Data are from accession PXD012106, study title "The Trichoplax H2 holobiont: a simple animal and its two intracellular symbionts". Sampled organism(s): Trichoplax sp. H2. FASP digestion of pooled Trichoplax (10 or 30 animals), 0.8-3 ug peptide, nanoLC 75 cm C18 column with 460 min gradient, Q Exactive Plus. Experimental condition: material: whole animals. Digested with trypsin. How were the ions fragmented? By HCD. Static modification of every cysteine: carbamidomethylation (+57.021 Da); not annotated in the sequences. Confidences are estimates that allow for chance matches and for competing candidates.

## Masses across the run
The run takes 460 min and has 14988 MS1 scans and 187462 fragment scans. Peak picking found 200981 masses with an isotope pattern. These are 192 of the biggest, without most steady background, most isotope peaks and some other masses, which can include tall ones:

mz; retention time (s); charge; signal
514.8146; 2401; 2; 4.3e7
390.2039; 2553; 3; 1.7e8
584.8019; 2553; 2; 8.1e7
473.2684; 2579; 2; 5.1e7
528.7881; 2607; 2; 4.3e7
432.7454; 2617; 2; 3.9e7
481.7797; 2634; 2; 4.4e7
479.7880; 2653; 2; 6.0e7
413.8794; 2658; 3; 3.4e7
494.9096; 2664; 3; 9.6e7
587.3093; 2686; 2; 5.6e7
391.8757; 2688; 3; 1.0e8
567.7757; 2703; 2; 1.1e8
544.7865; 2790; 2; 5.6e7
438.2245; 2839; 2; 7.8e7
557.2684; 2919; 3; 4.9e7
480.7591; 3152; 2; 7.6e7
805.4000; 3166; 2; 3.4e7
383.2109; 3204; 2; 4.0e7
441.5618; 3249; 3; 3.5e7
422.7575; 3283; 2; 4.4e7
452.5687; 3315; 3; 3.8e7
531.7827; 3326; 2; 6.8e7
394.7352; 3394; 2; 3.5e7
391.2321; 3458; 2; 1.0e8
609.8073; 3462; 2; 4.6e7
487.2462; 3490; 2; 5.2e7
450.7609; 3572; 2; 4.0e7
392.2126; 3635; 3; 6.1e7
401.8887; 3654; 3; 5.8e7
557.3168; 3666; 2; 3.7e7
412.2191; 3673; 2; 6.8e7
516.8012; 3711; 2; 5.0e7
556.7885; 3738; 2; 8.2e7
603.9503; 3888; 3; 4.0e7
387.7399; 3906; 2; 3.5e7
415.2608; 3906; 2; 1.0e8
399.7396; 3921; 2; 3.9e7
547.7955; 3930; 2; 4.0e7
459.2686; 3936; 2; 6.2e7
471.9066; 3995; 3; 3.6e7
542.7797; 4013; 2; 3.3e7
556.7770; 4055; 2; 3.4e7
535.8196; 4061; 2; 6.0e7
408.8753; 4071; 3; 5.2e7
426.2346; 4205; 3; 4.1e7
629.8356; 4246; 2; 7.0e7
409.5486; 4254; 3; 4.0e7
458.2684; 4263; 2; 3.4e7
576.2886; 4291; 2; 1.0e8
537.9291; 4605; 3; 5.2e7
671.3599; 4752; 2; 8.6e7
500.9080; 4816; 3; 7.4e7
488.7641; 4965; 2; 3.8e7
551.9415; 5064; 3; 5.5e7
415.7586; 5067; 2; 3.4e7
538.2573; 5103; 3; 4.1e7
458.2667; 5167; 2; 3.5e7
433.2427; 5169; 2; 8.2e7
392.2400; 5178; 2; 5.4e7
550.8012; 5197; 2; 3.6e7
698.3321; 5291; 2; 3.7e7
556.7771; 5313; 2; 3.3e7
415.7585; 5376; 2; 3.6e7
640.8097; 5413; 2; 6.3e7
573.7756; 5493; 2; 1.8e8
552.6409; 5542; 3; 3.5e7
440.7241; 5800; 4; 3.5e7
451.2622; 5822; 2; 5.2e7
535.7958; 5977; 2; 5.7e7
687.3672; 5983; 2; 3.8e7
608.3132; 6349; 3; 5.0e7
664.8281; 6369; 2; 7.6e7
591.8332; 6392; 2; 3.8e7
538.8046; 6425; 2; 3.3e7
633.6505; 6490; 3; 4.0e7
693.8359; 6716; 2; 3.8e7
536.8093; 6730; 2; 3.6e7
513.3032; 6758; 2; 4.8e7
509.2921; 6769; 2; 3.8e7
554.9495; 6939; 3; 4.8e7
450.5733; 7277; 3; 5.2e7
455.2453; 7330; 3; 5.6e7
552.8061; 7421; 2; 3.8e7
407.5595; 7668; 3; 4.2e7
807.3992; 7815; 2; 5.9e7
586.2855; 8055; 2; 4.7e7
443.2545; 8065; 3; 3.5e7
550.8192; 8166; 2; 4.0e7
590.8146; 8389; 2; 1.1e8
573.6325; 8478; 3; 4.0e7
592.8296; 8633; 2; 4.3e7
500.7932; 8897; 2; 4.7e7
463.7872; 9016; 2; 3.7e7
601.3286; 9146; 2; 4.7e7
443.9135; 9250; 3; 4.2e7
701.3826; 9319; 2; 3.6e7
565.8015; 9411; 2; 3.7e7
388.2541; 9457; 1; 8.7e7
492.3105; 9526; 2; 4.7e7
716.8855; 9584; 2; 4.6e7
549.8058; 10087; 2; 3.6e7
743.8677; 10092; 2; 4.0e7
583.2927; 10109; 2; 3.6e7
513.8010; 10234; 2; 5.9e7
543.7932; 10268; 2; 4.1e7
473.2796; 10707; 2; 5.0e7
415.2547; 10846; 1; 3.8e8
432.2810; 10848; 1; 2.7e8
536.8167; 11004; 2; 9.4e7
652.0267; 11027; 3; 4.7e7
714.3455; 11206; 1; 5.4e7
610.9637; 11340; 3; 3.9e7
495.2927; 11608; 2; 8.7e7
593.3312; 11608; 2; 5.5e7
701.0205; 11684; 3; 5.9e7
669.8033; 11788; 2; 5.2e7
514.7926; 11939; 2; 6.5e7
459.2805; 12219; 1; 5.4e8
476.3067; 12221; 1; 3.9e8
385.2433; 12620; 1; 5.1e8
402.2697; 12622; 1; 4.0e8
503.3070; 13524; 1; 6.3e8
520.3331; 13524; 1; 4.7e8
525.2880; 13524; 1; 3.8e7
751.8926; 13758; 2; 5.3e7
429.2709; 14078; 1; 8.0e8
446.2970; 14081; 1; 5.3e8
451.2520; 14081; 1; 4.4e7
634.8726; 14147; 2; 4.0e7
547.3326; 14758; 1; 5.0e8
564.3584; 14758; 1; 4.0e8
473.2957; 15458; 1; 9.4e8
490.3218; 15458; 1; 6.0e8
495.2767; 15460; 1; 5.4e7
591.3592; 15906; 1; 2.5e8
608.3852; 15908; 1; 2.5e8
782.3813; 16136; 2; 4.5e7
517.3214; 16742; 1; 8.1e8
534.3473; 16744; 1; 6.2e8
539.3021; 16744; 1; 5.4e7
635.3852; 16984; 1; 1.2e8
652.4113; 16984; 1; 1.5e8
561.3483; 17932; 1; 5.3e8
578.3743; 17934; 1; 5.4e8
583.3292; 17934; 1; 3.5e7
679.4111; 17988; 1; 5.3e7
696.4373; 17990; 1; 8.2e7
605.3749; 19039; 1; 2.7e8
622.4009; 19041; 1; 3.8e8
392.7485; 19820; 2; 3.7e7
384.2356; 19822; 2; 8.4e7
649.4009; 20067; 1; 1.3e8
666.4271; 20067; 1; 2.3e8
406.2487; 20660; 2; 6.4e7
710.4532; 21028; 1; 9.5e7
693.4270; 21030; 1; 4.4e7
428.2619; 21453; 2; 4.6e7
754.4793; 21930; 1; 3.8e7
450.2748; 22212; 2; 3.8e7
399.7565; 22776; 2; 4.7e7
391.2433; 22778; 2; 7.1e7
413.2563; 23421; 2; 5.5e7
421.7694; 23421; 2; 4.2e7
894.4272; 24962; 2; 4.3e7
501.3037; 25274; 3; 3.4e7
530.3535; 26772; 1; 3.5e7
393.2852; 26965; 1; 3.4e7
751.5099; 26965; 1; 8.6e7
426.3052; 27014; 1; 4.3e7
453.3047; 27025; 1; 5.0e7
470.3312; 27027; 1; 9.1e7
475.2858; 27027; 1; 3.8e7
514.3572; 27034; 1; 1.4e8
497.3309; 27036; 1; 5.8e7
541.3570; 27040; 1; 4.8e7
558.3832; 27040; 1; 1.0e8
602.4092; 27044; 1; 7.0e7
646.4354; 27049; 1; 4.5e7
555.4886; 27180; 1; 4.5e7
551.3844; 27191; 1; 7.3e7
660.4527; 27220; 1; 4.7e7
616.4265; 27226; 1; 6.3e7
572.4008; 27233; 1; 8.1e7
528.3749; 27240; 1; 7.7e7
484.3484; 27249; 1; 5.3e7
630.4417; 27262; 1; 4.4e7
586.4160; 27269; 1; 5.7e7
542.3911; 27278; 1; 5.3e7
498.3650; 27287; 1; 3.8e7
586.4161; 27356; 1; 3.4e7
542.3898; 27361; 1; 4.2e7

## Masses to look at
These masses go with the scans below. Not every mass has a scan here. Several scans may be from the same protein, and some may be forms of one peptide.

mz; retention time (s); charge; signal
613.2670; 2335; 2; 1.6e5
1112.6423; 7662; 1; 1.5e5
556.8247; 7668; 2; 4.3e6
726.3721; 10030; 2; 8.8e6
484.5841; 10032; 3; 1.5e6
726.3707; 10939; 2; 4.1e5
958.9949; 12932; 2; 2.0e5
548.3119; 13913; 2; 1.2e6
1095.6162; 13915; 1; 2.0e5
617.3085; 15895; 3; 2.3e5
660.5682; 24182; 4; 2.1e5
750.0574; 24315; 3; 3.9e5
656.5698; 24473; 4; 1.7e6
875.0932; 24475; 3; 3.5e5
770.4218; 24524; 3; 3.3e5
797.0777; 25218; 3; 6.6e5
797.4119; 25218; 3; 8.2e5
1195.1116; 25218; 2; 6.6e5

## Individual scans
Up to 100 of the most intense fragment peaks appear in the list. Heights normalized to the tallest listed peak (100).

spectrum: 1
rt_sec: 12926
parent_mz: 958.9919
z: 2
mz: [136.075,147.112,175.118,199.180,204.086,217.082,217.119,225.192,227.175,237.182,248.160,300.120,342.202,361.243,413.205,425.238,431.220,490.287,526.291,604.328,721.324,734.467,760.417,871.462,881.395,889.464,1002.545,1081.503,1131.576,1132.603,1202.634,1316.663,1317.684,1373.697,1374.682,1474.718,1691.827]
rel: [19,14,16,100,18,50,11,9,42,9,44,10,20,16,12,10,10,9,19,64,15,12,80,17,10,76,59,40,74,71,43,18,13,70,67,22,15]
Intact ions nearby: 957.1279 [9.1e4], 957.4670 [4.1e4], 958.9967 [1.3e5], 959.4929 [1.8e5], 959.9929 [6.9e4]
Fragment ions:
147.112  y_1
199.180  a_2
217.082  DT internal
227.175  b_2
248.160  y_2
342.202  b_3
361.243  y_3
425.238  b_4-H2O
490.287  y_4
526.291  b_5-H2O
604.328  y_5
760.417  y_7
871.462  y_8-H2O
889.464  y_8
1002.545  y_9
1131.576  y_10
1202.634  y_11
1316.663  y_12
1373.697  y_13
1474.718  y_14
First choice: LIDTTGNAEIEGVNELTK
Estimated confidence: confident
Source protein: Retinol dehydrogenase (TRIADDRAFT_51451, B3RJ90, Trichoplax adhaerens)

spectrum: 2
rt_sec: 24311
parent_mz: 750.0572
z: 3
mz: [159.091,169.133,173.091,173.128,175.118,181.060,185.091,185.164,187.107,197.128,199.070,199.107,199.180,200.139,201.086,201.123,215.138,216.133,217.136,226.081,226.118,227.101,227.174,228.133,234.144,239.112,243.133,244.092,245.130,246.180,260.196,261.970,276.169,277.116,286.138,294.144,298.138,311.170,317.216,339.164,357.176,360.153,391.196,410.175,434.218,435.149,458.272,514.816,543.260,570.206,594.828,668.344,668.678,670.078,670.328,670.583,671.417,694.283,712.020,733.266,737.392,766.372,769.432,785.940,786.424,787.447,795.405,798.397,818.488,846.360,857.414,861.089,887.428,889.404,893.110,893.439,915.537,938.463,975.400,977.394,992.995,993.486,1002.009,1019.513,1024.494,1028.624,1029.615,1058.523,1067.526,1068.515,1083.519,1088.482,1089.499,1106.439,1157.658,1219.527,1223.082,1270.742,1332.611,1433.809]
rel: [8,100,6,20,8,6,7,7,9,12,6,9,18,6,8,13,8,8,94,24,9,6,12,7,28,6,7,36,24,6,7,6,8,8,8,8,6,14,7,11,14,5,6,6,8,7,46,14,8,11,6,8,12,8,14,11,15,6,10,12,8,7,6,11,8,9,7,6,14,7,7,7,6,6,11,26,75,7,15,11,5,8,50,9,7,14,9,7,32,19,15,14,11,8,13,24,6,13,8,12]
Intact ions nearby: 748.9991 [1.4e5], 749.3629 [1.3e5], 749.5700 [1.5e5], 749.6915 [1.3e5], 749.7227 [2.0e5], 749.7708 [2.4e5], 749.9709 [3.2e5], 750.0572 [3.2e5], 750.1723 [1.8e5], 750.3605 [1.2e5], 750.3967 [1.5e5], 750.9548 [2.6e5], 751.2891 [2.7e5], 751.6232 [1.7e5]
Fragment ions:
217.136  a_2
245.130  b_2
260.196  y_2
458.272  y_8(2+)
514.816  y_9(2+)
668.344  y_17(3+)
668.678  y_17(3+) 13C
671.417  y_6
712.020  y_18(3+)
785.940  y_13(2+)
818.488  y_7
915.537  y_8
977.394  b_8
992.995  y_17-H2O(2+)
993.486  y_17-NH3(2+)
1002.009  y_17(2+)
1028.624  y_9
1058.523  y_18-H2O(2+)
1067.526  y_18(2+)
1157.658  y_10
1219.527  b_10
1270.742  y_11
1332.611  b_11
1433.809  y_12
First choice: IMSDETHYLELPFGRPTLK isolated at M+1
Estimated confidence: confident
Source protein: Plasminogen receptor (KT) (TRIADDRAFT_58898, B3S3Z4, Trichoplax adhaerens)

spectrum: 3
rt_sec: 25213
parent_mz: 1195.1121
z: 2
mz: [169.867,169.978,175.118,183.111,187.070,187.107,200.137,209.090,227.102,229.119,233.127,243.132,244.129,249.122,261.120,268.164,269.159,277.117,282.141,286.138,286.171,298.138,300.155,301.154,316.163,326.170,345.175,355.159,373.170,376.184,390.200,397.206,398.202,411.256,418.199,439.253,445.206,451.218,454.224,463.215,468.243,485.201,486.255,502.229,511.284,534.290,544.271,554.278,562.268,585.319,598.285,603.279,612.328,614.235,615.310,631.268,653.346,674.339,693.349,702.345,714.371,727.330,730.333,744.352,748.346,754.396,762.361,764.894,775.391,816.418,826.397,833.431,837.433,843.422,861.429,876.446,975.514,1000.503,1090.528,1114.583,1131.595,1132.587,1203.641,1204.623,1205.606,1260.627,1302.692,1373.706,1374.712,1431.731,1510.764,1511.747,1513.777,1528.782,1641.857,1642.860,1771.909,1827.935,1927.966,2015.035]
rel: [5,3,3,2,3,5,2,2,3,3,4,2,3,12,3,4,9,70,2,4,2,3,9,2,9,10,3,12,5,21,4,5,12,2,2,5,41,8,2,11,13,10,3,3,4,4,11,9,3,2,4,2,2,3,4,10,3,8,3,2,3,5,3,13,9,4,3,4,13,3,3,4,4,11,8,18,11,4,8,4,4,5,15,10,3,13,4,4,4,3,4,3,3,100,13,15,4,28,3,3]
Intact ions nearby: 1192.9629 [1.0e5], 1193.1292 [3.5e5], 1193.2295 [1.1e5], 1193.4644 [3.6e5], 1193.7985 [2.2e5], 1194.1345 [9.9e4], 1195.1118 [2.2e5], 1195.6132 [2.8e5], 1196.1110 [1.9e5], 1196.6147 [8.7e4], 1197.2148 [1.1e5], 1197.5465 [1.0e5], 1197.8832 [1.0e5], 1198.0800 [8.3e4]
Fragment ions:
187.070  GE internal
187.107  VS internal
209.090  PE-H2O internal
227.102  PE internal
229.119  EV internal
243.132  EL internal
244.129  SVG internal
249.122  a_2
269.159  y_2
277.117  b_2
282.141  GEL-H2O internal
286.138  VGE internal
300.155  GEL internal
326.170  PEV internal
373.170  SVGE internal
376.184  b_3
397.206  GELP internal
398.202  y_3
439.253  LPEV internal
445.206  b_4-H2O
463.215  b_4
511.284  y_4
544.271  b_5-H2O
554.278  PEVID internal
653.346  PEVIDV internal
674.339  y_5
730.333  b_7-H2O
748.346  b_7
764.894  y_13(2+)
775.391  y_6
833.431  a_8
843.422  b_8-H2O
861.429  b_8
876.446  y_7
975.514  y_8
1090.528  y_9
1302.692  y_11
1431.731  y_12
1510.764  y_13-H2O
1513.777  b_14
1528.782  y_13
1641.857  y_14
1642.860  y_14 13C
1827.935  y_16
First choice: FEVSVGELPEVIDVTTYIELH
Estimated confidence: confident
Source protein: RNA helicase (TRIADDRAFT_63649, B3RP53, Trichoplax adhaerens)

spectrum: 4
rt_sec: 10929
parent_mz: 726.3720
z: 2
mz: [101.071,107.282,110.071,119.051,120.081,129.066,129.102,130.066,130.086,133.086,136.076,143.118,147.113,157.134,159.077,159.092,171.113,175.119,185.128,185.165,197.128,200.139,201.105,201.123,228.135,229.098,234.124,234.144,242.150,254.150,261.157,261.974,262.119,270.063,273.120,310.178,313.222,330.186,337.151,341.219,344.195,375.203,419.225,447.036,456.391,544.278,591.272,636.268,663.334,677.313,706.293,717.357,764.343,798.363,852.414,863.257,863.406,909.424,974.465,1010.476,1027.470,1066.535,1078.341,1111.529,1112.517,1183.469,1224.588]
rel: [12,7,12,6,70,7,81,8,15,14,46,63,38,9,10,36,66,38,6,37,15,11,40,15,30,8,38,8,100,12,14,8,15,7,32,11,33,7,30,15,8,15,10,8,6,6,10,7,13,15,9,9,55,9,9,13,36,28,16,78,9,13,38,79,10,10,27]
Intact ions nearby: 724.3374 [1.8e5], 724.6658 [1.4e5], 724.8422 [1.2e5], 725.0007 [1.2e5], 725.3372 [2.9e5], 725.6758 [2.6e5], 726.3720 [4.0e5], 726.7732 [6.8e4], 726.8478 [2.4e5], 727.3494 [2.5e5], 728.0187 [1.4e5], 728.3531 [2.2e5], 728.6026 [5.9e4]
Fragment ions:
101.071  imm Q
120.081  imm F
129.102  y_1-H2O
130.086  y_1-NH3
143.118  a_2
147.113  y_1
157.134  LA-CO internal
171.113  b_2
185.128  LA internal
200.139  y_2-H2O
201.123  y_2-NH3
242.150  b_3
313.222  a_4
341.219  b_4
677.313  y_6
717.357  precursor-H2O(2+)
764.343  y_7
863.406  y_8
1010.476  y_9
1111.529  y_10
First choice: GLAVTFVSSQEDAK
Estimated confidence: confident
Source protein: RNA helicase (TRIADDRAFT_63649, B3RP53, Trichoplax adhaerens)

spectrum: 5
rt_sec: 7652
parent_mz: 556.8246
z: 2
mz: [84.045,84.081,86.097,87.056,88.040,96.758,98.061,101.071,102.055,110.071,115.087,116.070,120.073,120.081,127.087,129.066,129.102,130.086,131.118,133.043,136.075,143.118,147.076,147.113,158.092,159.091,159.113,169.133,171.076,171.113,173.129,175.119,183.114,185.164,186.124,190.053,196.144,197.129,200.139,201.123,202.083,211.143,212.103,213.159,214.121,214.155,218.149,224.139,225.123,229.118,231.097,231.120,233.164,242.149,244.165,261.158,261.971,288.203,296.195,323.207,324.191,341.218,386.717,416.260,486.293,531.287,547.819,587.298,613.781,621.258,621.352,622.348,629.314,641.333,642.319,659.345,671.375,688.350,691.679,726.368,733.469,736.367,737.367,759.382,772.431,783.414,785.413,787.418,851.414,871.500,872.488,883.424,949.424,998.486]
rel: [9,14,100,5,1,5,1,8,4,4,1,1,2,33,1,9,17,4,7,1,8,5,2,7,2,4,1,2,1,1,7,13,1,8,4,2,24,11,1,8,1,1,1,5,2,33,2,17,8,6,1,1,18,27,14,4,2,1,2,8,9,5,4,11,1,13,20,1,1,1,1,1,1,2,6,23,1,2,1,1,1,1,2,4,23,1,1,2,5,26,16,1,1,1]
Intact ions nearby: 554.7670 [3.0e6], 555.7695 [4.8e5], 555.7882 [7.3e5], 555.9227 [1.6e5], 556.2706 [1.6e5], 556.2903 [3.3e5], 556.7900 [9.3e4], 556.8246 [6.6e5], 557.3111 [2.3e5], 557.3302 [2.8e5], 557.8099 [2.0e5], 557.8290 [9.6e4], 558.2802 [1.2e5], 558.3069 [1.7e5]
Fragment ions:
84.045  imm Q-NH3
86.097  imm L/I
88.040  imm D
101.071  a_1
158.092  y_1-NH3
175.119  y_1
185.164  IV-CO internal
213.159  IV internal
214.155  a_2
224.139  b_2-H2O
225.123  b_2-NH3
242.149  b_2
288.203  y_2
323.207  b_3-H2O
324.191  b_3-NH3
341.218  b_3
386.717  y_6(2+)
416.260  y_3
531.287  y_4
547.819  precursor-H2O(2+)
641.333  y_5-H2O
642.319  y_5-NH3
659.345  y_5
772.431  y_6
871.500  y_7
First choice: QIVLQDQIR
Estimated confidence: confident
Source protein: Plasminogen receptor (KT) (TRIADDRAFT_58898, B3S3Z4, Trichoplax adhaerens)

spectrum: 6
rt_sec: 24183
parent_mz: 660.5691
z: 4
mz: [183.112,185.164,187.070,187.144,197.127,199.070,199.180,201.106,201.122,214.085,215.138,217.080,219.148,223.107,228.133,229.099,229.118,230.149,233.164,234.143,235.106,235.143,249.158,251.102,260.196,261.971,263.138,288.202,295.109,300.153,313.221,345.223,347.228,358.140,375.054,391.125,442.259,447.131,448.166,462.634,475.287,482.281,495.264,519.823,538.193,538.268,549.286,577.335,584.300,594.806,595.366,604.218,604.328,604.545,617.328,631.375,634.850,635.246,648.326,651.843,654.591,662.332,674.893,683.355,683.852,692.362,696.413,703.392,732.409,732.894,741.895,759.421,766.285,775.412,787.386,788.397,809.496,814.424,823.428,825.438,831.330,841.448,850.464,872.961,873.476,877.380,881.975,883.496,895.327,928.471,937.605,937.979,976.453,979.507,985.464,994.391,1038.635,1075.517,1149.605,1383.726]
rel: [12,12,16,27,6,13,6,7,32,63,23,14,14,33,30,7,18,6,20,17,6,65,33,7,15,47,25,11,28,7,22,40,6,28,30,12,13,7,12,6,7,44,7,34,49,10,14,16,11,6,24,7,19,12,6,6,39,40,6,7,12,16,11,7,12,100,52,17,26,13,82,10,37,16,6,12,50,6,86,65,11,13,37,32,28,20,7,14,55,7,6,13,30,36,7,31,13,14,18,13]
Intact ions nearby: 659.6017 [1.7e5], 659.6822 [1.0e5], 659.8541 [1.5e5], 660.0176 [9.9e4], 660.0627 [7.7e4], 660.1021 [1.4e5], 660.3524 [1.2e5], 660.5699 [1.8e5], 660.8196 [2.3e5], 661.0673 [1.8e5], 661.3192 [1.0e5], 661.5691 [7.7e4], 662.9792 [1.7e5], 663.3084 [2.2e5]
Fragment ions:
187.144  LT-CO internal
197.127  LT-H2O internal
199.070  DT-H2O internal
201.106  PM-CO internal
201.122  EV-CO internal
215.138  LT internal
217.080  DT internal
229.099  PM internal
229.118  EV internal
230.149  TK internal
235.143  VY-CO internal
263.138  VY internal
288.202  y_2
295.109  b_2
345.223  y_3
358.140  PME internal
391.125  M[Oxidation]QD internal
447.131  DDDT internal
482.281  y_4
519.823  y_9(2+)
538.193  b_4
549.286  y_14(3+)
577.335  y_10(2+)
595.366  y_5
634.850  y_11(2+)
635.246  b_5
683.355  y_12-H2O(2+)
683.852  y_12-NH3(2+)
692.362  y_12(2+)
696.413  y_6
732.894  y_13-H2O(2+)
741.895  y_13(2+)
766.285  b_6
809.496  y_7
814.424  y_14-H2O(2+)
823.428  y_14(2+)
831.330  b_7-CH4SO
872.961  y_15(2+)
895.327  b_7
928.471  y_16-H2O(2+)
994.391  b_8
1038.635  y_9
1383.726  y_12
First choice: FM[Oxidation]QDPMEVYVDDDTKLTLHGLR
Estimated confidence: confident
Source protein: RNA helicase (TRIADDRAFT_63649, B3RP53, Trichoplax adhaerens)

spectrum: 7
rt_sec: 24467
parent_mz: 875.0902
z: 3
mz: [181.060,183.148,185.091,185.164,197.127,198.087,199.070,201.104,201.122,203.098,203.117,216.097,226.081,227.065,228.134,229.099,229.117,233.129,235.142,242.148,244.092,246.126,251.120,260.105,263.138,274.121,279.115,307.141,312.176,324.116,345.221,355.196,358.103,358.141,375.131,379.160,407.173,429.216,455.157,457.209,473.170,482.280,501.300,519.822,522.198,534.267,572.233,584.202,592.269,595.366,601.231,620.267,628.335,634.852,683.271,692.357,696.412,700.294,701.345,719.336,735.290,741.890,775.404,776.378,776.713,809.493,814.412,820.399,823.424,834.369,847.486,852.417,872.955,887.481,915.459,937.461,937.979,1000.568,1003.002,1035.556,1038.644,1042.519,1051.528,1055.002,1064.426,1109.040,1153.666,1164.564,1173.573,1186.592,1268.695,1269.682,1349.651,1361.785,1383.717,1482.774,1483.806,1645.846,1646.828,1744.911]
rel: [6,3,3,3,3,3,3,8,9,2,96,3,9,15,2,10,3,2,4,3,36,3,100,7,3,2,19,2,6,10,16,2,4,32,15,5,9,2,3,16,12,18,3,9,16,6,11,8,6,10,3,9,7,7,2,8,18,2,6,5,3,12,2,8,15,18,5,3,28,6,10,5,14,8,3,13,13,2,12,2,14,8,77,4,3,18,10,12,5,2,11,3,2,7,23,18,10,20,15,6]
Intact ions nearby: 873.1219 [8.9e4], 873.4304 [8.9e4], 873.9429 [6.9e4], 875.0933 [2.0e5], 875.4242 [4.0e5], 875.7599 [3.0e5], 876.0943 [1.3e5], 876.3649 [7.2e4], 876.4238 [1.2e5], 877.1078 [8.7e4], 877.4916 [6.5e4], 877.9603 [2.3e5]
Against scan 6, this peptide measures about 16.00 Da lighter. Recurring here: scan 6's y_9, y_9(2+), y_11(2+), y_12, y_12(2+), y_13(2+), y_14(2+) and y_15(2+). Moved by the same mass: scan 6's b_2 to 279.115, b_4 to 522.198.
Fragment ions:
201.104  PM-CO internal
201.122  EV-CO internal
216.097  QD-CO internal
229.099  PM internal
229.117  EV internal
233.129  y_4-NH3(2+)
235.142  VY-CO internal
244.092  QD internal
251.120  a_2
260.105  MQ internal
263.138  VY internal
279.115  b_2
345.221  y_3
358.141  PME internal
375.131  MQD internal
407.173  b_3
457.209  PMEV internal
473.170  DPME internal
482.280  y_4
519.822  y_9(2+)
522.198  b_4
595.366  y_5
620.267  PMEVY internal
634.852  y_11(2+)
692.357  y_12(2+)
696.412  y_6
719.336  PMEVYV internal
741.890  y_13(2+)
809.493  y_7
814.412  y_14-H2O(2+)
823.424  y_14(2+)
872.955  y_15(2+)
1003.002  y_17(2+)
1038.644  y_9
1042.519  y_18-H2O(2+)
1051.528  y_18(2+)
1109.040  y_19(2+)
1153.666  y_10
1164.564  y_20-NH3(2+)
1268.695  y_11
1383.717  y_12
1482.774  y_13
1645.846  y_14
1744.911  y_15
First choice: FMQDPMEVYVDDDTKLTLHGLR
Estimated confidence: confident
Source protein: RNA helicase (TRIADDRAFT_63649, B3RP53, Trichoplax adhaerens)

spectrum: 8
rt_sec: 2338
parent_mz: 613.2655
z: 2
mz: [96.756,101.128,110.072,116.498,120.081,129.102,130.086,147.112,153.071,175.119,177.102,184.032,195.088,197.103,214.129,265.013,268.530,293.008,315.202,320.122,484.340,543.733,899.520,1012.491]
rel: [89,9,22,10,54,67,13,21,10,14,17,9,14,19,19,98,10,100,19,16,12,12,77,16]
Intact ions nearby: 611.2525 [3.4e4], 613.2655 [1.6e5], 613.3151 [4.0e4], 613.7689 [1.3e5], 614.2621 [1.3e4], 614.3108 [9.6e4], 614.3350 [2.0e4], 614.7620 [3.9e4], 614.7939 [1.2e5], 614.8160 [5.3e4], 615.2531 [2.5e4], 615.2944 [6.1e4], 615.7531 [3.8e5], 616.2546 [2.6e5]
Fragment ions: none
First choice: no reliable match

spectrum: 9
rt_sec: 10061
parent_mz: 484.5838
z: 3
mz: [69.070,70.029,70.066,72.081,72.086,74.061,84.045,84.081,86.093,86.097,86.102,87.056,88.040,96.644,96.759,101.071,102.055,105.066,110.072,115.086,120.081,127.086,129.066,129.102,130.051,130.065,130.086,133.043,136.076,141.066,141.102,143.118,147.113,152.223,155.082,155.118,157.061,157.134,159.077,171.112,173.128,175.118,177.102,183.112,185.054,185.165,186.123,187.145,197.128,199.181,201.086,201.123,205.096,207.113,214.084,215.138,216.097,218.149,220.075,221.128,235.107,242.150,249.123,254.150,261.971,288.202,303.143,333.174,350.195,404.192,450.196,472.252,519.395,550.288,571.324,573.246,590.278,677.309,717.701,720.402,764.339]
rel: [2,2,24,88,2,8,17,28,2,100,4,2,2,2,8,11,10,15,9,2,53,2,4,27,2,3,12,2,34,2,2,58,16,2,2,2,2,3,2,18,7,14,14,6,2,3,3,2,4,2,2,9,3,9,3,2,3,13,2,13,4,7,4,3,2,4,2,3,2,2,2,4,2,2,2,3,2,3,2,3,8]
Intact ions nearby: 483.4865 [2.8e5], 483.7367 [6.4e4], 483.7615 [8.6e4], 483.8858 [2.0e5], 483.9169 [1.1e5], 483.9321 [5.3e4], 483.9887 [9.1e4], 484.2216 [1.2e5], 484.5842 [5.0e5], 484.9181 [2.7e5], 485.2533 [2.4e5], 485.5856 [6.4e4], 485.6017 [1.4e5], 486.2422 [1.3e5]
The same neutral mass as scan 4, in a different charge state, but 14 min earlier. Recurring here: that scan's b_2, b_3, y_1, y_6 and y_7.
Fragment ions:
72.081  imm V
74.061  y_1(2+)
84.045  imm E-H2O
84.081  imm K-NH3
86.097  imm L/I
88.040  imm D
101.071  imm Q
102.055  imm E
120.081  imm F
129.102  y_1-H2O
130.086  y_1-NH3
143.118  a_2
147.113  y_1
171.112  b_2
201.123  y_2-NH3
216.097  SQ internal
218.149  y_2
221.128  TF-CO internal
242.150  b_3
249.123  TF internal
333.174  y_3
571.324  b_6-H2O
573.246  y_5-NH3
590.278  y_5
677.309  y_6
764.339  y_7
First choice: GLAVTFVSSQEDAK
Estimated confidence: confident
Source protein: RNA helicase (TRIADDRAFT_63649, B3RP53, Trichoplax adhaerens)

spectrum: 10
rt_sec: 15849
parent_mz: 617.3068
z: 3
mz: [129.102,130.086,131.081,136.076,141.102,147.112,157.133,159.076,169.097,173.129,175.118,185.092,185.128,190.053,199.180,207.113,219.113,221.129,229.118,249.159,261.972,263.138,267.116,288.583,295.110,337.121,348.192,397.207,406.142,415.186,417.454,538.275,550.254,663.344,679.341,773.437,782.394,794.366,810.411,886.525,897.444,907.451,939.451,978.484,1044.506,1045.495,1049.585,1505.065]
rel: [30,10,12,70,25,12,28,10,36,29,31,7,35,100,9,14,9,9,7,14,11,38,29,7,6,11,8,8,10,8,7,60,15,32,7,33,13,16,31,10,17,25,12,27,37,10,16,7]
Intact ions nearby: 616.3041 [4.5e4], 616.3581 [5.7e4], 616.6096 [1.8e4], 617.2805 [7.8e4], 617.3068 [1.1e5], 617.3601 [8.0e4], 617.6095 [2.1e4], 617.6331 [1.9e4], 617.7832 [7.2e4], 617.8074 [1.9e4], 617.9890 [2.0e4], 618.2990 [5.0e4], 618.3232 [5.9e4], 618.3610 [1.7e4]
Fragment ions: none
First choice: no peptide assigned

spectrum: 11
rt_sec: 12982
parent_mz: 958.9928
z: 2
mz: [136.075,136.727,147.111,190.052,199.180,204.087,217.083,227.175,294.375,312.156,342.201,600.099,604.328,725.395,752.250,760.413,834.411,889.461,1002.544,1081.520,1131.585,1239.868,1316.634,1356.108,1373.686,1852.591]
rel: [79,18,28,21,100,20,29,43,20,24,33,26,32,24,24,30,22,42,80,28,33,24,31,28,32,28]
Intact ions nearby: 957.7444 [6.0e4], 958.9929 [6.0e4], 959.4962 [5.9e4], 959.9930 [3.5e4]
Same precursor as scan 1. Recurring here: scan 1's b_3, y_1, y_5, y_7, y_8, y_9, y_10 and y_13.
Fragment ions:
147.111  y_1
199.180  a_2
217.083  DT internal
227.175  b_2
342.201  b_3
604.328  y_5
760.413  y_7
889.461  y_8
1002.544  y_9
1131.585  y_10
1373.686  y_13
First choice: LIDTTGNAEIEGVNELTK
Estimated confidence: confident
Source protein: Retinol dehydrogenase (TRIADDRAFT_51451, B3RJ90, Trichoplax adhaerens)

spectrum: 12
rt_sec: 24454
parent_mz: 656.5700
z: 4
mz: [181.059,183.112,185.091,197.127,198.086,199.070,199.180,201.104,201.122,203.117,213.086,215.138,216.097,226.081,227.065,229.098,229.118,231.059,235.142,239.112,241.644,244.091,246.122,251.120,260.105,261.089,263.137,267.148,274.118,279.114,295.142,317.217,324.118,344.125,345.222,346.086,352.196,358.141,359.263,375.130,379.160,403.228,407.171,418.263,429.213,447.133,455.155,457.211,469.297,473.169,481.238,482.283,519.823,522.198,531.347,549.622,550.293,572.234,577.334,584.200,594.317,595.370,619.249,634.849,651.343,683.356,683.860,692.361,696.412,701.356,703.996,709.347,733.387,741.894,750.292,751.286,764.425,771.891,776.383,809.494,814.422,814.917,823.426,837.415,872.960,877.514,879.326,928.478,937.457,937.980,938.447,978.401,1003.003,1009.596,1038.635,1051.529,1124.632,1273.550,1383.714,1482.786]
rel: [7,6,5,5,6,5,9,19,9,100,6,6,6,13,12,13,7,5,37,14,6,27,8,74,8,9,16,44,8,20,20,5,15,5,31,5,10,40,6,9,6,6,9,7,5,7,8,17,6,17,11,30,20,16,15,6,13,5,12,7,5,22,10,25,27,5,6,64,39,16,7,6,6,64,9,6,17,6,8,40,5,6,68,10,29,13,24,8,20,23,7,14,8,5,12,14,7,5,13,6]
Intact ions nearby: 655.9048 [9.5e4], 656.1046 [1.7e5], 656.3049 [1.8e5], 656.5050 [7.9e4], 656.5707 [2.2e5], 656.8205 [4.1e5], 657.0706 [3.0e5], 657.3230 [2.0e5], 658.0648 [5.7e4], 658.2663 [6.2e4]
The same neutral mass as scan 7, at another charge and at about the same time. The peaks in common include that scan's y_12, y_12(2+), y_13, y_13(2+), y_14(2+), y_15(2+), y_17(2+) and y_18(2+).
Fragment ions:
185.091  DP-CO internal
197.127  LT-H2O internal
201.104  PM-CO internal
201.122  EV-CO internal
213.086  DP internal
215.138  LT internal
216.097  QD-CO internal
229.098  PM internal
229.118  EV internal
231.059  DD internal
235.142  VY-CO internal
241.644  y_4(2+)
244.091  QD internal
251.120  a_2
260.105  MQ internal
261.089  ME internal
263.137  VY internal
279.114  b_2
344.125  DPM internal
345.222  y_3
346.086  DDD internal
352.196  TLH internal
358.141  PME internal
375.130  MQD internal
407.171  b_3
447.133  DDDT internal
457.211  PMEV internal
469.297  y_8(2+)
473.169  DPME internal
482.283  y_4
519.823  y_9(2+)
522.198  b_4
577.334  y_10(2+)
595.370  y_5
619.249  b_5
634.849  y_11(2+)
683.356  y_12-H2O(2+)
683.860  y_12-H2O(2+) 13C
692.361  y_12(2+)
696.412  y_6
701.356  y_18(3+)
733.387  y_13-NH3(2+)
741.894  y_13(2+)
750.292  b_6
809.494  y_7
814.422  y_14-H2O(2+)
814.917  y_14-NH3(2+)
823.426  y_14(2+)
872.960  y_15(2+)
879.326  b_7
928.478  y_16-H2O(2+)
978.401  b_8
1003.003  y_17(2+)
1038.635  y_9
1051.529  y_18(2+)
1383.714  y_12
1482.786  y_13
First choice: FMQDPMEVYVDDDTKLTLHGLR
Estimated confidence: confident
Source protein: RNA helicase (TRIADDRAFT_63649, B3RP53, Trichoplax adhaerens)

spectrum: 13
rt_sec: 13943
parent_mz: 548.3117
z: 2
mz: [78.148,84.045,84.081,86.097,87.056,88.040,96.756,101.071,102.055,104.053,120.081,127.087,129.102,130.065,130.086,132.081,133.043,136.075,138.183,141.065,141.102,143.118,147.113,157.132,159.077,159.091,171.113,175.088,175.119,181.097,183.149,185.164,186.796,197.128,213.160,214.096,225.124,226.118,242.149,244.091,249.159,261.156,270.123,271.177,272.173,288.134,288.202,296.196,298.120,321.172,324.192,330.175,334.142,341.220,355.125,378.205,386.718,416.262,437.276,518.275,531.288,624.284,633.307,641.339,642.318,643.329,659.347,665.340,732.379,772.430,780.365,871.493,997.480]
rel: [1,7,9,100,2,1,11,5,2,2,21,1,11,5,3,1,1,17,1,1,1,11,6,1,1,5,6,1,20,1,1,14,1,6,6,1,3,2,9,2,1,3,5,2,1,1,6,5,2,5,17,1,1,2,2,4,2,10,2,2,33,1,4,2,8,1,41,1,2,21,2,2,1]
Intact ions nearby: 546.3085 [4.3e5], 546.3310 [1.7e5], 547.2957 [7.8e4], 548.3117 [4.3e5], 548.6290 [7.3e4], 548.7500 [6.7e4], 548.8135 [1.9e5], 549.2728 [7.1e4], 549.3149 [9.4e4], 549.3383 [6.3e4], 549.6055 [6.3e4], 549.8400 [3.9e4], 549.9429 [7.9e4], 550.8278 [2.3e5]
Compared with scan 5, the neutral mass is about 17.03 Da lighter. The peaks in common include that scan's y_1, y_2, y_3, y_4, y_5, y_6, y_6(2+) and y_7. Moved by the same mass: scan 5's b_2 to 225.124, b_3 to 324.192.
Fragment ions:
84.045  a_1
86.097  imm L/I
88.040  imm D
101.071  imm Q
175.119  y_1
185.164  IV-CO internal
197.128  a_2
213.160  IV internal
225.124  b_2
242.149  LQ internal
244.091  QD internal
271.177  y_2-NH3
288.202  y_2
296.196  a_3
321.172  y_5-H2O(2+)
324.192  b_3
330.175  y_5(2+)
341.220  VLQ internal
378.205  y_6-NH3(2+)
386.718  y_6(2+)
416.262  y_3
437.276  b_4
531.288  y_4
641.339  y_5-H2O
642.318  y_5-NH3
659.347  y_5
772.430  y_6
871.493  y_7
First choice: [Gln->pyro-Glu]-QIVLQDQIR
Estimated confidence: confident
Source protein: Plasminogen receptor (KT) (TRIADDRAFT_58898, B3S3Z4, Trichoplax adhaerens)

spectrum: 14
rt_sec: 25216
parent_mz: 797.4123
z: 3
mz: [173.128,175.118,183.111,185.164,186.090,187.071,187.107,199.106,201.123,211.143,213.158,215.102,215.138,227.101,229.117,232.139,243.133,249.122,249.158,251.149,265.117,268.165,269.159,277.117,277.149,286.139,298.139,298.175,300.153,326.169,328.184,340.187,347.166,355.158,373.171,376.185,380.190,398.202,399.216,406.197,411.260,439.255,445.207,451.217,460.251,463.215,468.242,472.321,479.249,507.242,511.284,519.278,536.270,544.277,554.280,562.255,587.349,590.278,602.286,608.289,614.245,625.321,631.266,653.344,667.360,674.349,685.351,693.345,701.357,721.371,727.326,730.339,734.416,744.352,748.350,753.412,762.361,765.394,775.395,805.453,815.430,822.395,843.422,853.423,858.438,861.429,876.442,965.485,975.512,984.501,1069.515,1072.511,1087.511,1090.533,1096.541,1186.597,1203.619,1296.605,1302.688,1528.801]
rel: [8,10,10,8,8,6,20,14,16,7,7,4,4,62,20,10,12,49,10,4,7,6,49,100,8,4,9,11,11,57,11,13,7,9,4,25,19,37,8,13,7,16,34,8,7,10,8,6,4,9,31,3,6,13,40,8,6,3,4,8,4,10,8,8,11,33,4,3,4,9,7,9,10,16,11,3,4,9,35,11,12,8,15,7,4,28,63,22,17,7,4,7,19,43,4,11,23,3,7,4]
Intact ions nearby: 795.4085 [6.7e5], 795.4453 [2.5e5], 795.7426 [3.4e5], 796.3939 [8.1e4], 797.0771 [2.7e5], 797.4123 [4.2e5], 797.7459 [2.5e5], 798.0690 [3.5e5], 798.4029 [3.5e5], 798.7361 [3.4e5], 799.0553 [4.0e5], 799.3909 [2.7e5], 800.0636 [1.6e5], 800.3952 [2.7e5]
Fragment ions:
173.128  VT-CO internal
183.111  VT-H2O internal
185.164  VI-CO internal
187.071  GE internal
187.107  VS internal
199.106  PE-CO internal
201.123  VT internal
211.143  LP internal
213.158  VI internal
215.102  DV internal
215.138  EL-CO internal
227.101  PE internal
229.117  EV internal
243.133  EL internal
249.122  a_2
251.149  y_2-H2O
265.117  TY internal
269.159  y_2
277.117  b_2
286.139  VGE internal
300.153  GEL internal
326.169  PEV internal
328.184  VID internal
340.187  ELP internal
373.171  SVGE internal
376.185  b_3
380.190  y_3-H2O
398.202  y_3
406.197  YIE internal
439.255  LPEV internal
445.207  b_4-H2O
463.215  b_4
479.249  y_8-H2O(2+)
507.242  TYIE internal
511.284  y_4
519.278  YIEL internal
544.277  b_5-H2O
554.280  PEVID internal
653.344  PEVIDV internal
674.349  y_5
730.339  b_7-H2O
748.350  b_7
775.395  y_6
843.422  b_8-H2O
858.438  y_7-H2O
861.429  b_8
876.442  y_7
975.512  y_8
1069.515  b_10-H2O
1087.511  b_10
1090.533  y_9
1186.597  b_11
1203.619  y_10
1302.688  y_11
1528.801  y_13
First choice: FEVSVGELPEVIDVTTYIELH isolated at M+1
Estimated confidence: confident
Source protein: RNA helicase (TRIADDRAFT_63649, B3RP53, Trichoplax adhaerens)

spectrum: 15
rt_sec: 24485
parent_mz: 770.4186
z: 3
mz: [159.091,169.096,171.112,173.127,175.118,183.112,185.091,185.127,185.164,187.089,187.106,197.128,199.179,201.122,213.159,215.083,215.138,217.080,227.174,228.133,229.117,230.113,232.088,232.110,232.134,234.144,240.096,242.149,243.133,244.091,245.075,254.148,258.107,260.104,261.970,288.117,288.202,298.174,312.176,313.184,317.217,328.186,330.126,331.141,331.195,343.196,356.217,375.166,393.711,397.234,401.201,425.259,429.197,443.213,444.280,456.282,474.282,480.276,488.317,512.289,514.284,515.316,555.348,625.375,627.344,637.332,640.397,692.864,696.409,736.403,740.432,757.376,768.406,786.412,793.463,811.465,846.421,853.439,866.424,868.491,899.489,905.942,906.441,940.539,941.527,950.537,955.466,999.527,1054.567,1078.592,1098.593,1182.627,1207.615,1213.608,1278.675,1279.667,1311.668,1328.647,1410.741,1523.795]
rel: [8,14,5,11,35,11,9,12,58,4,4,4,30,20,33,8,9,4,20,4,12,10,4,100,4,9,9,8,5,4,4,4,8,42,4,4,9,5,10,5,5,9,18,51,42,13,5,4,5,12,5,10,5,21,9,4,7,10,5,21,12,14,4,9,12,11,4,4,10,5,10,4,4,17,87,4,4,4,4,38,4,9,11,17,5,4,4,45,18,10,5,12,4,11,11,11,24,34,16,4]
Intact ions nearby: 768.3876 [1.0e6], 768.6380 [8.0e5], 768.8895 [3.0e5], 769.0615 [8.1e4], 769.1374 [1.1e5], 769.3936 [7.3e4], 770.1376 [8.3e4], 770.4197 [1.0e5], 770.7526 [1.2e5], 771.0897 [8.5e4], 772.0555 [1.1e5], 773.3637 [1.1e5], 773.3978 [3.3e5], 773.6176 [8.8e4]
Fragment ions:
175.118  y_1
232.110  a_2
260.104  b_2
312.176  y_2
331.141  b_3
343.196  LTQ internal
397.234  y_7(2+)
425.259  y_3
512.289  y_4
625.375  y_5
696.409  y_6
768.406  b_7-H2O
786.412  b_7
793.463  y_7
899.489  b_8
940.539  y_8
1054.567  y_9
1182.627  y_10
1311.668  y_11
1410.741  y_12
First choice: CVALTQLLVEQNFPAISIHR
Estimated confidence: confident
Source protein: RNA helicase (TRIADDRAFT_63649, B3RP53, Trichoplax adhaerens)

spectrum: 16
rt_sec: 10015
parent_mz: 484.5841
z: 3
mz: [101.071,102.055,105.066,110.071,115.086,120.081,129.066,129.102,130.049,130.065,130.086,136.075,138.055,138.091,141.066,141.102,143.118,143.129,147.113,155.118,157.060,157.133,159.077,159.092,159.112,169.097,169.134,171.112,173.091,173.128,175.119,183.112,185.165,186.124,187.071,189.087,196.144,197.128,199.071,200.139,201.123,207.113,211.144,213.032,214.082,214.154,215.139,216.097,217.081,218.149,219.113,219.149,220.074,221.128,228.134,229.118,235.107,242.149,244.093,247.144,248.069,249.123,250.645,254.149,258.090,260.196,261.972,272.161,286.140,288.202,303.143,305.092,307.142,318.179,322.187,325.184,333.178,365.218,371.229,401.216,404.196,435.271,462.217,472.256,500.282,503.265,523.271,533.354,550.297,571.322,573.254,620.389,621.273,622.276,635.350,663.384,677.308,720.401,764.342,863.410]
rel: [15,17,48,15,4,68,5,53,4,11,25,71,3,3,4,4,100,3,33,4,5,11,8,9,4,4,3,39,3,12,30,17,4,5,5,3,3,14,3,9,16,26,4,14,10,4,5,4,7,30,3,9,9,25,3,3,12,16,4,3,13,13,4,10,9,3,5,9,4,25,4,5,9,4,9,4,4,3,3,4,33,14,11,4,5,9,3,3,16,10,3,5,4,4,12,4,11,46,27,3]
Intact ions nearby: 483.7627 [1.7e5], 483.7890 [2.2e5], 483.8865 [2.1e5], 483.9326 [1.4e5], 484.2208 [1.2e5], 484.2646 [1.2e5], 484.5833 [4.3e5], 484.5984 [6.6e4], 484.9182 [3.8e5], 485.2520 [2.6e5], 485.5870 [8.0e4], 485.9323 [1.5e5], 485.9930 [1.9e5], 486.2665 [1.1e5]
Same precursor as scan 9. Shared peaks include scan 9's b_2, b_3, y_1, y_2, y_3, y_6 and y_7.
Fragment ions:
101.071  imm Q
102.055  imm E
120.081  imm F
129.102  y_1-H2O
130.086  y_1-NH3
143.118  a_2
147.113  y_1
171.112  b_2
200.139  y_2-H2O
201.123  y_2-NH3
214.154  a_3
218.149  y_2
242.149  b_3
254.149  AVT-H2O internal
272.161  AVT internal
333.178  y_3
462.217  y_4
571.322  b_6-H2O
573.254  y_5-NH3
677.308  y_6
764.342  y_7
863.410  y_8
First choice: GLAVTFVSSQEDAK
Estimated confidence: confident
Source protein: RNA helicase (TRIADDRAFT_63649, B3RP53, Trichoplax adhaerens)

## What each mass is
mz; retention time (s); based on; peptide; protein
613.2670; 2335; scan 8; unknown; -
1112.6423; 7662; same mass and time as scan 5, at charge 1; QIVLQDQIR; Plasminogen receptor (KT) (B3S3Z4)
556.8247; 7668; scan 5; QIVLQDQIR; Plasminogen receptor (KT) (B3S3Z4)
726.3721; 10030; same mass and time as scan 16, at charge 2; GLAVTFVSSQEDAK; RNA helicase (B3RP53)
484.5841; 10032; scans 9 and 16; GLAVTFVSSQEDAK; RNA helicase (B3RP53)
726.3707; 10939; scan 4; GLAVTFVSSQEDAK; RNA helicase (B3RP53)
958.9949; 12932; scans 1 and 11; LIDTTGNAEIEGVNELTK; Retinol dehydrogenase (B3RJ90)
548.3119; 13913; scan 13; [Gln->pyro-Glu]-QIVLQDQIR; Plasminogen receptor (KT) (B3S3Z4)
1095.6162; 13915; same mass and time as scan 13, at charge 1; [Gln->pyro-Glu]-QIVLQDQIR; Plasminogen receptor (KT) (B3S3Z4)
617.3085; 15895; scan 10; unknown; -
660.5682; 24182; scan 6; FM[Oxidation]QDPMEVYVDDDTKLTLHGLR; RNA helicase (B3RP53)
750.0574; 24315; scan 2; IMSDETHYLELPFGRPTLK isolated at M+1; Plasminogen receptor (KT) (B3S3Z4)
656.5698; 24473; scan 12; FMQDPMEVYVDDDTKLTLHGLR; RNA helicase (B3RP53)
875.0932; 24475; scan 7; FMQDPMEVYVDDDTKLTLHGLR; RNA helicase (B3RP53)
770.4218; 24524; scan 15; CVALTQLLVEQNFPAISIHR; RNA helicase (B3RP53)
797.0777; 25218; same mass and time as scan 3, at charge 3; FEVSVGELPEVIDVTTYIELH; RNA helicase (B3RP53)
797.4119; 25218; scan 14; FEVSVGELPEVIDVTTYIELH isolated at M+1; RNA helicase (B3RP53)
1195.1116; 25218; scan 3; FEVSVGELPEVIDVTTYIELH; RNA helicase (B3RP53)

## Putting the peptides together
- Scans 2, 5 and 13: 2 peptides of Plasminogen receptor (KT) (TRIADDRAFT_58898, B3S3Z4, Trichoplax adhaerens). These scans cover residues 35-43 and 117-135 of its 147 residues.
- Scans 3, 4, 6, 7, 9, 12, 14, 15 and 16: 4 peptides of RNA helicase (TRIADDRAFT_63649, B3RP53, Trichoplax adhaerens). These scans cover residues 240-261, 298-317, 383-396 and 405-425 of its 425 residues.